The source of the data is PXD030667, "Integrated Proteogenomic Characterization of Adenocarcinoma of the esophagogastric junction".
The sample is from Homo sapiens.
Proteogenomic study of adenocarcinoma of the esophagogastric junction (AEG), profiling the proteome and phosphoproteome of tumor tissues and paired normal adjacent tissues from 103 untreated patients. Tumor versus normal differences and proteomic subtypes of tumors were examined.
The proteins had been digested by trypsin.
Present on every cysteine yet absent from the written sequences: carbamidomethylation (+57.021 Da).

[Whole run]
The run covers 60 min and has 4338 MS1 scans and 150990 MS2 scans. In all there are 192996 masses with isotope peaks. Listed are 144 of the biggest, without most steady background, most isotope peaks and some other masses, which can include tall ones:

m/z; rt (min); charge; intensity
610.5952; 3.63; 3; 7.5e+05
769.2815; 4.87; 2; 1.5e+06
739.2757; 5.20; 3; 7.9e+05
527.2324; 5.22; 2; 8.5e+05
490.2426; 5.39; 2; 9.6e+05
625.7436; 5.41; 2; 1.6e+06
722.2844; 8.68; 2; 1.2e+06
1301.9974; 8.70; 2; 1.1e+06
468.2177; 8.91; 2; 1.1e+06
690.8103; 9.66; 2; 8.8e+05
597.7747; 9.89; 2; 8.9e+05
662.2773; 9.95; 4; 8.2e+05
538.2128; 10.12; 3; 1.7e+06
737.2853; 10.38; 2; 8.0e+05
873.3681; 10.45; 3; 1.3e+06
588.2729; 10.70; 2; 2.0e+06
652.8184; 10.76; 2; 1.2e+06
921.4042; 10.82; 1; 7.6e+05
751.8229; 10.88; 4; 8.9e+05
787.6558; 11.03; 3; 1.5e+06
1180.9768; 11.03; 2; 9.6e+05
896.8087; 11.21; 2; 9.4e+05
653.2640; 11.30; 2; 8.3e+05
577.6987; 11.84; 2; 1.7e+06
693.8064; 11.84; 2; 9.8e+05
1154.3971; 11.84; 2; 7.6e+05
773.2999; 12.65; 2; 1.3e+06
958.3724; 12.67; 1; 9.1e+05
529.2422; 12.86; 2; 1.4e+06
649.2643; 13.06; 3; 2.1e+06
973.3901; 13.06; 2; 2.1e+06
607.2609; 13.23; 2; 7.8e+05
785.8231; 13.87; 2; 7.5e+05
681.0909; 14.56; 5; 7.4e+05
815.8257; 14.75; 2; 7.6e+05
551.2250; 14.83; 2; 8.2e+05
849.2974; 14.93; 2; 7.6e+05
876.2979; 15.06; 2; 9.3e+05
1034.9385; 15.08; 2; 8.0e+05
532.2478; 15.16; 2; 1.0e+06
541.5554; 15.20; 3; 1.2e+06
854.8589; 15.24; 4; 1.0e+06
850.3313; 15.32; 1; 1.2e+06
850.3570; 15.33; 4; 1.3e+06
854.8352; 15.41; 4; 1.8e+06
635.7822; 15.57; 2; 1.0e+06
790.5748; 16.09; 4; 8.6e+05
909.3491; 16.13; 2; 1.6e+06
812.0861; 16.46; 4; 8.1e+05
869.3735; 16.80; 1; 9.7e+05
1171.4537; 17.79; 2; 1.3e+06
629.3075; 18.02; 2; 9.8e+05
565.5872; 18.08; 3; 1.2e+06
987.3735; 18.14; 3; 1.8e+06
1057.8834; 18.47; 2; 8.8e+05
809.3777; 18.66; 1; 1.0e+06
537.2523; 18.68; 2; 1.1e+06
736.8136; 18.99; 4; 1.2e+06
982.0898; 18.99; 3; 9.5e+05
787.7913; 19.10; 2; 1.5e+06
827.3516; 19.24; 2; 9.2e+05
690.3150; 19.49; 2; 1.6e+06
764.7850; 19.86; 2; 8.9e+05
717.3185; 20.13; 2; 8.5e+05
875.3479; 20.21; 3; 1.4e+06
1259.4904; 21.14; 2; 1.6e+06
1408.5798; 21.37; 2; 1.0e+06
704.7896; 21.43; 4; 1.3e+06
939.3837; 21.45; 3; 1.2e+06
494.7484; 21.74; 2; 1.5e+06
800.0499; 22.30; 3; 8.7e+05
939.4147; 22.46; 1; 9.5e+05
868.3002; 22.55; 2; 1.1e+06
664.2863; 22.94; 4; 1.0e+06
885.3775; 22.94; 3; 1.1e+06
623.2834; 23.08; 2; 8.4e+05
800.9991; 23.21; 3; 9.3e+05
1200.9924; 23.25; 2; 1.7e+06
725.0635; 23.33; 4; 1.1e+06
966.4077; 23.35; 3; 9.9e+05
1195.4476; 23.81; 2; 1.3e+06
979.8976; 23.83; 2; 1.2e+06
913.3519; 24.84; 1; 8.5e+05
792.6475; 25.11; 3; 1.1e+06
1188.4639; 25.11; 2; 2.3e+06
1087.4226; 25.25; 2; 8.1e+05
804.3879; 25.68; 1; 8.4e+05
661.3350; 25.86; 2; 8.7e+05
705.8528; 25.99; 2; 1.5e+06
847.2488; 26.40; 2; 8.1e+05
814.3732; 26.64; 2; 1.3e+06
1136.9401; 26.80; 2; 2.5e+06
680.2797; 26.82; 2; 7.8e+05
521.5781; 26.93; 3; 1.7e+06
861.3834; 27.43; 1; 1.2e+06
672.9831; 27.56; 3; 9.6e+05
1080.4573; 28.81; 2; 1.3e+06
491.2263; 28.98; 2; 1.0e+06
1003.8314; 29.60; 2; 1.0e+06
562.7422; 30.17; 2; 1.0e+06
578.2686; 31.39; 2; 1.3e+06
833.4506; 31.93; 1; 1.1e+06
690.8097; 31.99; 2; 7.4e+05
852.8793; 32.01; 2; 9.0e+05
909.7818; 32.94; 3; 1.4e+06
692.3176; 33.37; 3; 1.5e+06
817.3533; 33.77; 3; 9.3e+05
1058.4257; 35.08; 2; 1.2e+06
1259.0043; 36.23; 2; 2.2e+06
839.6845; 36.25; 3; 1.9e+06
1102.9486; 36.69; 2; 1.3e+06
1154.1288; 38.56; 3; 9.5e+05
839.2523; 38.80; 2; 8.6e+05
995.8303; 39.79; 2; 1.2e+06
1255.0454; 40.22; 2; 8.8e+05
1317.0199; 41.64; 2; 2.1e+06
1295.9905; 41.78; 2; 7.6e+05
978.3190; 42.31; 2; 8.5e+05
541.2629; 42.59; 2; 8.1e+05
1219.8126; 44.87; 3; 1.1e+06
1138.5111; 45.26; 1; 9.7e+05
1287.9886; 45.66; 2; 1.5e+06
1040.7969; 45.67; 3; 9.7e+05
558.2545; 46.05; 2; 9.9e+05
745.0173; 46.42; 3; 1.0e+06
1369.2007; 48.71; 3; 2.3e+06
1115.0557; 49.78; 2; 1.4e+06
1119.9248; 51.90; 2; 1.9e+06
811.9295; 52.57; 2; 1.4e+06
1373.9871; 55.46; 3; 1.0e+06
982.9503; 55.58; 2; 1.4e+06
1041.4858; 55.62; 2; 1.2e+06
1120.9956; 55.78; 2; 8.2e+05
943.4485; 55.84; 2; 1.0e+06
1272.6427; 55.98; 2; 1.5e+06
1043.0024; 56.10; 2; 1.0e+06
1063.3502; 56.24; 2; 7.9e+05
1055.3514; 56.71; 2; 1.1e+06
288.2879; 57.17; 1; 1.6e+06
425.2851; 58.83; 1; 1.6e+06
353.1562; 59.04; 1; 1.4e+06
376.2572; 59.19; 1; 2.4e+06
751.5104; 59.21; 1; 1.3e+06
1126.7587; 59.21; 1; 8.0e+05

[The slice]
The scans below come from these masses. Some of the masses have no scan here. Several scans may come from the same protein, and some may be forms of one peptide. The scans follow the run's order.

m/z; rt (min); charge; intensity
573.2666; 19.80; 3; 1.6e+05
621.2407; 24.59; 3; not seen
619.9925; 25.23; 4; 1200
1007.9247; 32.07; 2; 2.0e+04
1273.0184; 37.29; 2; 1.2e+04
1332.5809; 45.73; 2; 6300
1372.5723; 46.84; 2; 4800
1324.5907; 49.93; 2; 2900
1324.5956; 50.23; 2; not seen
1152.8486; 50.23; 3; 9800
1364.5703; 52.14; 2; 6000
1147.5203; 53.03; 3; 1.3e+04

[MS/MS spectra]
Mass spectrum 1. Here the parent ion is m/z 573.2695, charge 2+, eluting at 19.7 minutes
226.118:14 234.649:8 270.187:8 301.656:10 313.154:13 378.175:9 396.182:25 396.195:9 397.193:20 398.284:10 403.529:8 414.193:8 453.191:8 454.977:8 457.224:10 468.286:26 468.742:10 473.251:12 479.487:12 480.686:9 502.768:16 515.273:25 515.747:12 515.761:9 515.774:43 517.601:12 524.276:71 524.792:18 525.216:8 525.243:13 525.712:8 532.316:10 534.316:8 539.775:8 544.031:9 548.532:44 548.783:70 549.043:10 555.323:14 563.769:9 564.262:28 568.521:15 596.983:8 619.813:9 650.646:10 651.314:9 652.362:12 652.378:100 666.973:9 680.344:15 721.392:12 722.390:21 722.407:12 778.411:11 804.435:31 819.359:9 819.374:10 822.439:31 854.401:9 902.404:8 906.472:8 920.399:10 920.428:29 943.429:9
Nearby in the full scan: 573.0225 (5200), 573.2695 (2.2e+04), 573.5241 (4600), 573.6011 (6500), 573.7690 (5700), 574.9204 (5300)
Marked peaks: no ion series assigned
Candidates, best first: no reliable match

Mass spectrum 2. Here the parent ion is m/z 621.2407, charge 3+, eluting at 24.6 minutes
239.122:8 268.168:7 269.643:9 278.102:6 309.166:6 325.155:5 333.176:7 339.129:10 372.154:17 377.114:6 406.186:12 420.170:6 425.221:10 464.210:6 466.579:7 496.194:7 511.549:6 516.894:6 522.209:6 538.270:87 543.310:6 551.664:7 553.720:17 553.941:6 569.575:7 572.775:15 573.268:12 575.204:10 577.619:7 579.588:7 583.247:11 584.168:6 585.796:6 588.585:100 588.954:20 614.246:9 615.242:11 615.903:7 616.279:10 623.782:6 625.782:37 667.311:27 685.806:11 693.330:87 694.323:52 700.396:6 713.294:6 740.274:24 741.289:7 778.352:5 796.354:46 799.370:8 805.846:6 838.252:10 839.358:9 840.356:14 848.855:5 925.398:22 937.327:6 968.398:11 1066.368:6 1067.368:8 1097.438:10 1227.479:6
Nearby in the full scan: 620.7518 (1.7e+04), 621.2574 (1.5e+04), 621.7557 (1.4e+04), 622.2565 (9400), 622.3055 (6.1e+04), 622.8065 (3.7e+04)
Marked peaks: no ion series assigned
Candidates, best first: unidentified

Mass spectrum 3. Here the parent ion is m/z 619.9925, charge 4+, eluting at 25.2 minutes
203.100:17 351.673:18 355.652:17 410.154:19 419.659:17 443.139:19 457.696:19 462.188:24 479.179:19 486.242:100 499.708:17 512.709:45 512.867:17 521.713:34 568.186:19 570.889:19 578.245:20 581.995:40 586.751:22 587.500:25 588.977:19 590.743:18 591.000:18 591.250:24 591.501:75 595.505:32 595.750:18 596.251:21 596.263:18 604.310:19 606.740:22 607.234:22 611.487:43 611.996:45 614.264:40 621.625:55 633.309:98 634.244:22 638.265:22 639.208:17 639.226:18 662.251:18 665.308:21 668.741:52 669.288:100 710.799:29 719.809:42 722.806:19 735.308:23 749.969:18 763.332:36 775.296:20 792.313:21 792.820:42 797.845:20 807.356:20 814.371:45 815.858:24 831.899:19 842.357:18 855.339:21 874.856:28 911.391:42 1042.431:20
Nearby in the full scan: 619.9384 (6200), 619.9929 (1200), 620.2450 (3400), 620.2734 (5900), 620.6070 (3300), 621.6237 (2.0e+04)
Marked peaks: 486.242 y4 | 633.309 y5 | 911.391 y7 | 668.741 y10²⁺ | 479.179 y11³⁺ | 512.867 y12³⁺ | 570.889 y14³⁺ | 638.265 b5 | 1042.431 b9 | 521.713 b9²⁺ | 669.288 y11-H3PO4²⁺ | 719.809 y12-H3PO4²⁺ | 763.332 y13-H3PO4²⁺ | 462.188 b8-H2O²⁺ | 512.709 b9-H2O²⁺ | 792.313 b14-H3PO4²⁺ | 595.505 precursor-H3PO4⁴⁺
Candidates, best first:
1) KPHDCESSTVS[Phospho]EEDYFSSHR, confident
Protein: Protein FAM83D (FAM83D, Q9H4H8)

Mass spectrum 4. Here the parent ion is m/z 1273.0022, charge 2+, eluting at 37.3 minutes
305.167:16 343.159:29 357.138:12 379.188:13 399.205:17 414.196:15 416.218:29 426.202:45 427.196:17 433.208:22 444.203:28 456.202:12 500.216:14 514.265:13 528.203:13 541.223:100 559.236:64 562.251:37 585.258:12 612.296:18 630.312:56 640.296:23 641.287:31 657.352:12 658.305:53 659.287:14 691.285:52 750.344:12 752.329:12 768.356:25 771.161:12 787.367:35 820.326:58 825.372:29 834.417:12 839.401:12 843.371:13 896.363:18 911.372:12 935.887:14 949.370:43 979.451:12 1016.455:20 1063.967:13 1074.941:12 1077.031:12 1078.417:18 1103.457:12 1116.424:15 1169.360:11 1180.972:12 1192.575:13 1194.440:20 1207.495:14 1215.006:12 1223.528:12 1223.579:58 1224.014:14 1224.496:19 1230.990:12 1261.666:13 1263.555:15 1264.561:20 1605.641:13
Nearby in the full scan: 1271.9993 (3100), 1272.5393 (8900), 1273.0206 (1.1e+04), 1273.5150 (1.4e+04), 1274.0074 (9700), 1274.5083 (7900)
Marked peaks: 433.208 y3 | 562.251 y4 | 691.285 y5 | 820.326 y6 | 949.370 y7 | 1078.417 y8 | 444.203 b5 | 559.236 b6 | 658.305 b7 | 843.371 b9 | 426.202 b5-H2O | 541.223 b6-H2O | 640.296 b7-H2O | 768.356 b8-H2O | 825.372 b9-H2O | 630.312 a7 | 1224.014 precursor-H3PO4²⁺ | 343.159 int(DVQ)
Candidates, best first:
1) ESGGLDVQGTAGS[Phospho]LDEEEEEEER, likely
2) ESGGLDVQGT[Phospho]AGSLDEEEEEEER, unlikely
Too few site-determining ions to place the modification firmly.
Protein: EF-hand calcium-binding domain-containing protein 4A (CRACR2B, Q8N4Y2)

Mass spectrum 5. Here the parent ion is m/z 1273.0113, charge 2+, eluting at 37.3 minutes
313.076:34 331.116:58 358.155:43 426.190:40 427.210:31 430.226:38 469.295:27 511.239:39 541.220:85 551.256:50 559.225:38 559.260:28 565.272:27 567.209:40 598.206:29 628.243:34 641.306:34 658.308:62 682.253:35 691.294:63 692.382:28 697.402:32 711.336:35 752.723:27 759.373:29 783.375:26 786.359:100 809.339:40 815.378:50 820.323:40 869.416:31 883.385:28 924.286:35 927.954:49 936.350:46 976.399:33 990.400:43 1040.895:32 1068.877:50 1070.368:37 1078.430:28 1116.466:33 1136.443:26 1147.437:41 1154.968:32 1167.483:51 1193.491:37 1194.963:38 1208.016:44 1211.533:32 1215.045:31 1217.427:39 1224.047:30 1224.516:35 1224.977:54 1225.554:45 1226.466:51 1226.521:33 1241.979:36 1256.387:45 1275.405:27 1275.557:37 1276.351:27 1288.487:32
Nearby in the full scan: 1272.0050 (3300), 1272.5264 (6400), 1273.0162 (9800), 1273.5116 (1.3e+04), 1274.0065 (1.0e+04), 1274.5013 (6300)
Marked peaks: 691.294 y5 | 820.323 y6 | 1078.430 y8 | 1136.443 y20²⁺ | 559.225 b6 | 658.308 b7 | 786.359 b8 | 1288.487 y10-H2O | 426.190 b5-H2O | 541.220 b6-H2O
Candidates, best first:
1) ESGGLDVQGTAGS[Phospho]LDEEEEEEER, possible
2) ESGGLDVQGT[Phospho]AGSLDEEEEEEER, unlikely
Too few site-determining ions to place the modification firmly.
Protein: EF-hand calcium-binding domain-containing protein 4A (CRACR2B, Q8N4Y2), if the peptide is right

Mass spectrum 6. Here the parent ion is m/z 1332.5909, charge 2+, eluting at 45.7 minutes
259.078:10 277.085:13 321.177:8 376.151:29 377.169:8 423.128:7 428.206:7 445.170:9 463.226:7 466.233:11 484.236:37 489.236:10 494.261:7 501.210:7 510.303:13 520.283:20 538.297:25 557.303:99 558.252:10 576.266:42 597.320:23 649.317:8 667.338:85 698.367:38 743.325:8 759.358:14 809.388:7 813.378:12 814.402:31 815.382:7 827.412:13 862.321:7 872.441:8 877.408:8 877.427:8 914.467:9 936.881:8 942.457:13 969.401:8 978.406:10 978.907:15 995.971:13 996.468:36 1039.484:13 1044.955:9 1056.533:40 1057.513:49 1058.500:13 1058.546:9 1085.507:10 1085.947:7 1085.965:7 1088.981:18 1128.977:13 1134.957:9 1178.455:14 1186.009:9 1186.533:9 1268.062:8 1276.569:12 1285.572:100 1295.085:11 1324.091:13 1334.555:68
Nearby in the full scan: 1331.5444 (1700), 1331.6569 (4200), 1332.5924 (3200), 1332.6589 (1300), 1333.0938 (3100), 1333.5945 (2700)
Marked peaks: 557.303 y5 | 759.358 y7 | 872.441 y8 | 1056.533 y10 | 877.427 y18²⁺ | 1044.955 y21²⁺ | 277.085 b2 | 376.151 b3 | 489.236 b4 | 576.266 b5 | 942.457 y9-NH3 | 995.971 y21-H3PO4²⁺ | 1039.484 y22-H3PO4²⁺ | 259.078 b2-H2O | 558.252 b5-H2O | 813.378 b8-H3PO4 | 1324.091 precursor-NH3²⁺ | 423.128 int(SPAS[Phospho])
Candidates, best first:
1) M[Oxidation]EVLSPAS[Phospho]PGGLSDGNPSLSDPSTPR, possible
2) M[Oxidation]EVLSPASPGGLS[Phospho]DGNPSLSDPSTPR, unlikely
Too few site-determining ions to place the modification firmly.
Protein: Myb/SANT-like DNA-binding domain-containing protein 2 (MSANTD2, Q6P1R3)

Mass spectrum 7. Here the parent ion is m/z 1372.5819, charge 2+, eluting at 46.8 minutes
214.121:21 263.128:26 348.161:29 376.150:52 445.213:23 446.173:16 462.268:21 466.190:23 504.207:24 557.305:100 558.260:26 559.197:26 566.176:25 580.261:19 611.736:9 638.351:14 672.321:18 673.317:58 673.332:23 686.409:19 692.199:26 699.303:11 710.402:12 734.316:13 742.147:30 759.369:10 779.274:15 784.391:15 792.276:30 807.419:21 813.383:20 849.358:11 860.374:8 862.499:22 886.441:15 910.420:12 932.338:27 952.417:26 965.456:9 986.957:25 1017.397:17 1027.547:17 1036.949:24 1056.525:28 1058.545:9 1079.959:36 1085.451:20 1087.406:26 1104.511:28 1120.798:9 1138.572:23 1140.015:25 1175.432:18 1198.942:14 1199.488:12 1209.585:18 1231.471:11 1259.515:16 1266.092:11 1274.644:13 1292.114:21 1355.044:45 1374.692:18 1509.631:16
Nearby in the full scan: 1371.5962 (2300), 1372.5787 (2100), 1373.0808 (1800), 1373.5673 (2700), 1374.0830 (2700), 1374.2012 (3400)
Marked peaks: 557.305 y5 | 672.321 y6 | 759.369 y7 | 1509.631 y14 | 376.150 b3 | 1209.585 y12-H3PO4 | 860.374 y17-NH3²⁺ | 952.417 y19-NH3²⁺ | 558.260 b5-H3PO4 | 813.383 b8-H3PO4 | 910.420 b9-H3PO4 | 348.161 a3
Candidates, best first:
1) M[Oxidation]EVLS[Phospho]PASPGGLSDGNPS[Phospho]LSDPSTPR, unlikely
2) M[Oxidation]EVLSPAS[Phospho]PGGLSDGNPS[Phospho]LSDPSTPR, unlikely
3) M[Oxidation]EVLS[Phospho]PASPGGLS[Phospho]DGNPSLSDPSTPR, unlikely
4) M[Oxidation]EVLSPAS[Phospho]PGGLS[Phospho]DGNPSLSDPSTPR, unlikely
Too few site-determining ions to place the modification firmly.
Protein: Myb/SANT-like DNA-binding domain-containing protein 2 (MSANTD2, Q6P1R3), if the peptide is right

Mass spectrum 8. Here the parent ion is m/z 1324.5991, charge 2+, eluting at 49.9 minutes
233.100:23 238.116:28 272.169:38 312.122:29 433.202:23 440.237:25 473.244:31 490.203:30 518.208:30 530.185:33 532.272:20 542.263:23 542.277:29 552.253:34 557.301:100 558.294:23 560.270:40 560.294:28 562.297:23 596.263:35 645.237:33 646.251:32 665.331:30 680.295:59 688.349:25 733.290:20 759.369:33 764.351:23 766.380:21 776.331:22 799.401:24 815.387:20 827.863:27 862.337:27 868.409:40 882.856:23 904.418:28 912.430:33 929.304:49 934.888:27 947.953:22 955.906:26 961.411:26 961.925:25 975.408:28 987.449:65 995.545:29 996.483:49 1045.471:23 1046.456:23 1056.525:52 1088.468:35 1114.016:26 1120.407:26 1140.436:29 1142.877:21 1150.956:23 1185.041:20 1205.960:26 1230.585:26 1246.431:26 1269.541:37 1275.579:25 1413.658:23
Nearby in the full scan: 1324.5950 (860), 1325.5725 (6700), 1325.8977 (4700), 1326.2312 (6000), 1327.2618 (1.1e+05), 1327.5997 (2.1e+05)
Marked peaks: 272.169 y2 | 557.301 y5 | 759.369 y7 | 1056.525 y10 | 1088.468 y22²⁺ | 473.244 b4 | 560.270 b5 | 815.387 b8 | 912.430 b9 | 868.409 y18-H3PO4²⁺ | 542.263 b5-H2O | 532.272 a5 | 1275.579 precursor-H3PO4²⁺
Candidates, best first:
1) MEVLSPASPGGLS[Phospho]DGNPSLSDPSTPR, probable
Protein: Myb/SANT-like DNA-binding domain-containing protein 2 (MSANTD2, Q6P1R3)

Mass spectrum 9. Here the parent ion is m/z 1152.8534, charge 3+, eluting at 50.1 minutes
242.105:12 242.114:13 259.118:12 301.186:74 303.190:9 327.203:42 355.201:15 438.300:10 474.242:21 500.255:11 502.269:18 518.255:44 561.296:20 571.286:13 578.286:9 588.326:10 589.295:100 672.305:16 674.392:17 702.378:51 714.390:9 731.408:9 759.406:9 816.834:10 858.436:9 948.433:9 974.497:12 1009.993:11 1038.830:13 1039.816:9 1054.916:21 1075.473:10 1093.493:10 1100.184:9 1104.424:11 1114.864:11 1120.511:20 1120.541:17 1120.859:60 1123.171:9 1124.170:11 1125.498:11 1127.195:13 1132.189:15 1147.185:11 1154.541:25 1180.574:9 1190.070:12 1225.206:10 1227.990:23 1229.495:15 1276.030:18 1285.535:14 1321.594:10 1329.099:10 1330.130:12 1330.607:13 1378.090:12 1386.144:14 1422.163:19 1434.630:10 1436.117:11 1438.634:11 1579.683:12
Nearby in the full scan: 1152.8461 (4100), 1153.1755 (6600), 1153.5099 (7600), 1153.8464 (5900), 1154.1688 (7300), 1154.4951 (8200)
Marked peaks: 301.186 y3 | 1378.090 y23²⁺ | 1434.630 y24²⁺ | 242.114 b3 | 355.201 b4 | 518.255 b5 | 589.295 b6 | 702.378 b7 | 759.406 b8 | 1180.574 b11 | 1009.993 y18-H3PO4²⁺ | 1154.541 y20-H3PO4²⁺ | 1329.099 y23-H3PO4²⁺ | 500.255 b5-H2O | 571.286 b6-H2O | 327.203 a4 | 731.408 a8 | 1147.185 precursor-NH3³⁺ | 502.269 int(PGLYA)
Candidates, best first:
1) SPGLYAIGYEECIERPLS[Phospho]PHM[Oxidation]EQSSLDPGK, possible
2) SPGLYAIGYEECIERPLSPHM[Oxidation]EQSS[Phospho]LDPGK, unlikely
3) SPGLYAIGYEECIERPLSPHM[Oxidation]EQS[Phospho]SLDPGK, unlikely
Too few site-determining ions to place the modification firmly.
Protein: Myb/SANT-like DNA-binding domain-containing protein 2 (MSANTD2, Q6P1R3)

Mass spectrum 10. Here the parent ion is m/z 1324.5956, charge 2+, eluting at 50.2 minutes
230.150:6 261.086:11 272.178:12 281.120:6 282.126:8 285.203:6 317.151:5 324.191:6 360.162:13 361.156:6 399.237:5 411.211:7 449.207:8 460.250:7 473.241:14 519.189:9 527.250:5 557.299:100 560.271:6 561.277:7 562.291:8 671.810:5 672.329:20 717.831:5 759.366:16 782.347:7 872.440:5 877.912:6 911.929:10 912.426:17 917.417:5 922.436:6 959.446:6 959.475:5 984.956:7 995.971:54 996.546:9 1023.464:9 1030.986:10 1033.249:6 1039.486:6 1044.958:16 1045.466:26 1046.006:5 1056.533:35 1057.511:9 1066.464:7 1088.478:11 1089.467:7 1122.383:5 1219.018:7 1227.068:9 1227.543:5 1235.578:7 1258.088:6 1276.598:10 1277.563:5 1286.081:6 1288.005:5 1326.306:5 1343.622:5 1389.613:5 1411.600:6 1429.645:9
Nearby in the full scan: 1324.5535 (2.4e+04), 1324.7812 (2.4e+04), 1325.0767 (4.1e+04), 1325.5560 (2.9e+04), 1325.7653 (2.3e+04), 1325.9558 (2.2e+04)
Same precursor as scan 8 and at about the same time. A modification may sit on another residue here, which would move the fragments between the two sites. Recurring here: that scan's b4, b5, y5, y7, y10 and y22²⁺.
Marked peaks: 460.250 y4 | 557.299 y5 | 672.329 y6 | 759.366 y7 | 872.440 y8 | 959.475 y9 | 1056.533 y10 | 671.810 y13²⁺ | 1429.645 y14 | 1044.958 y21²⁺ | 1088.478 y22²⁺ | 261.086 b2 | 360.162 b3 | 473.241 b4 | 560.271 b5 | 1039.486 y10-NH3 | 911.929 y19-H3PO4²⁺ | 995.971 y21-H3PO4²⁺ | 912.426 y19-H3PO4²⁺ 13C | 1045.466 y21²⁺ 13C
Candidates, best first:
1) MEVLSPAS[Phospho]PGGLSDGNPSLSDPSTPR, probable
2) MEVLSPASPGGLS[Phospho]DGNPSLSDPSTPR, unlikely
Too few site-determining ions to place the modification firmly.
Protein: Myb/SANT-like DNA-binding domain-containing protein 2 (MSANTD2, Q6P1R3)

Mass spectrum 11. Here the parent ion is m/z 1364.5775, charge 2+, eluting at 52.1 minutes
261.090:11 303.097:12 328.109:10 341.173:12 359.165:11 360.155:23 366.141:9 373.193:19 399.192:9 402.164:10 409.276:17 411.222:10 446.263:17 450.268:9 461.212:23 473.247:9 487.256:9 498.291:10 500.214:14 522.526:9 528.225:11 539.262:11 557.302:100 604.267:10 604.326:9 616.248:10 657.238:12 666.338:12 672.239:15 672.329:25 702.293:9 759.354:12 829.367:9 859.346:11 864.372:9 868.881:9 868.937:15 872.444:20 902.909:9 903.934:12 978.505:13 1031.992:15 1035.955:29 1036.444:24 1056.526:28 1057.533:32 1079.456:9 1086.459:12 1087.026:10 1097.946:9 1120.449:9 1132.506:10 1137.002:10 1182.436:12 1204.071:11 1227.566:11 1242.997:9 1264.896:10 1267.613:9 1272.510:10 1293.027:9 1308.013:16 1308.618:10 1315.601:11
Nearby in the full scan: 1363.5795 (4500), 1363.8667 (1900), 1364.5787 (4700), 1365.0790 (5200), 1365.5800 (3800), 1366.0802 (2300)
Against scan 8, this peptide measures about 79.96 Da heavier. The peaks in common include that scan's b4, y5, y7 and y10.
Marked peaks: 557.302 y5 | 672.329 y6 | 759.354 y7 | 872.444 y8 | 1056.526 y10 | 868.881 y17²⁺ | 261.090 b2 | 360.155 b3 | 473.247 b4 | 1035.955 y21-H3PO4²⁺ | 1079.456 y22-H3PO4²⁺ | 1315.601 precursor-H3PO4²⁺ | 1057.533 y10 13C
Candidates, best first:
1) MEVLSPAS[Phospho]PGGLS[Phospho]DGNPSLSDPSTPR, likely
2) MEVLS[Phospho]PAS[Phospho]PGGLSDGNPSLSDPSTPR, unlikely
3) MEVLS[Phospho]PASPGGLS[Phospho]DGNPSLSDPSTPR, unlikely
Too few site-determining ions to place the modification firmly.
Protein: Myb/SANT-like DNA-binding domain-containing protein 2 (MSANTD2, Q6P1R3)

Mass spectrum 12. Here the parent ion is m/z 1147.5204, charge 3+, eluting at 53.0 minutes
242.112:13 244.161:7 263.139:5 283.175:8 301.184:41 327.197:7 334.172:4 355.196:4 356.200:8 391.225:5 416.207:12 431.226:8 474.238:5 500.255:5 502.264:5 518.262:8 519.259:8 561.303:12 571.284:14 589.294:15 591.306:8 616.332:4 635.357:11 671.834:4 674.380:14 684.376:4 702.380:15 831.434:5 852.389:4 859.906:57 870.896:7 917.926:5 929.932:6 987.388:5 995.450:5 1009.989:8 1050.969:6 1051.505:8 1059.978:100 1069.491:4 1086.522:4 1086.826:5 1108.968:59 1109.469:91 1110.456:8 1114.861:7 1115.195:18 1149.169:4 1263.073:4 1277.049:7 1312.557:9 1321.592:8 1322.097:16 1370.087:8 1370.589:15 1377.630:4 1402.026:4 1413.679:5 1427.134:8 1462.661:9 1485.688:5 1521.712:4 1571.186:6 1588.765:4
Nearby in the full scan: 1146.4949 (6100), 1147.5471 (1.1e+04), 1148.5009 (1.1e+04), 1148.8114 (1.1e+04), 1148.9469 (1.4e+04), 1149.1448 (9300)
Marked peaks: 301.184 y3 | 416.207 y4 | 616.332 y6 | 831.434 y8 | 929.932 y16²⁺ | 1370.087 y23²⁺ | 242.112 b3 | 355.196 b4 | 518.262 b5 | 589.294 b6 | 702.380 b7 | 1051.505 b10 | 283.175 y3-H2O | 1377.630 y24-H3PO4²⁺ | 500.255 b5-H2O | 571.284 b6-H2O | 684.376 b7-H2O | 1521.712 b27-H3PO4²⁺ | 561.303 a6 | 674.380 a7 | 1114.861 precursor-H3PO4³⁺ | 431.226 int(PGLY) | 502.264 int(PGLYA) | 1115.195 precursor-H3PO4³⁺ 13C | 1370.589 y23²⁺ 13C
Candidates, best first:
1) SPGLYAIGYEECIERPLS[Phospho]PHMEQSSLDPGK, possible
2) SPGLYAIGYEECIERPLSPHMEQS[Phospho]SLDPGK, possible
Too few site-determining ions to place the modification firmly.
Protein: Myb/SANT-like DNA-binding domain-containing protein 2 (MSANTD2, Q6P1R3)

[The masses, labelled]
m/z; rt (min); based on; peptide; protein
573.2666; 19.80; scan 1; not assigned; -
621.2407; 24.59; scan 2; not assigned; -
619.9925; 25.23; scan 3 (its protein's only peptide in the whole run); KPHDCESSTVS[Phospho]EEDYFSSHR; FAM83D (rests on one peptide)
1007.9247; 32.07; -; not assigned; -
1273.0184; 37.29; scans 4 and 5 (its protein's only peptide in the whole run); ESGGLDVQGTAGS[Phospho]LDEEEEEEER (site uncertain); CRACR2B (rests on one peptide)
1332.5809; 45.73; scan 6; M[Oxidation]EVLSPAS[Phospho]PGGLSDGNPSLSDPSTPR (site uncertain); MSANTD2
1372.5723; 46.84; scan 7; M[Oxidation]EVLS[Phospho]PASPGGLSDGNPS[Phospho]LSDPSTPR (only a guess); MSANTD2, if the peptide is right
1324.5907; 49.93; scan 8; MEVLSPASPGGLS[Phospho]DGNPSLSDPSTPR; MSANTD2
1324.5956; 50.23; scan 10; MEVLSPAS[Phospho]PGGLSDGNPSLSDPSTPR (site uncertain); MSANTD2
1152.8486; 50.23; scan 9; SPGLYAIGYEECIERPLS[Phospho]PHM[Oxidation]EQSSLDPGK (site uncertain); MSANTD2
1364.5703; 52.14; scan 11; MEVLSPAS[Phospho]PGGLS[Phospho]DGNPSLSDPSTPR (site uncertain); MSANTD2
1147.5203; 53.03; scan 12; SPGLYAIGYEECIERPLS[Phospho]PHMEQSSLDPGK (site uncertain); MSANTD2

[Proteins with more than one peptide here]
- Scans 6, 8, 9, 10, 11 and 12: 2 peptides of Myb/SANT-like DNA-binding domain-containing protein 2 (MSANTD2, Q6P1R3). These scans cover residues 20-45 and 419-448 of its 559 residues. Scan 7 may belong here too.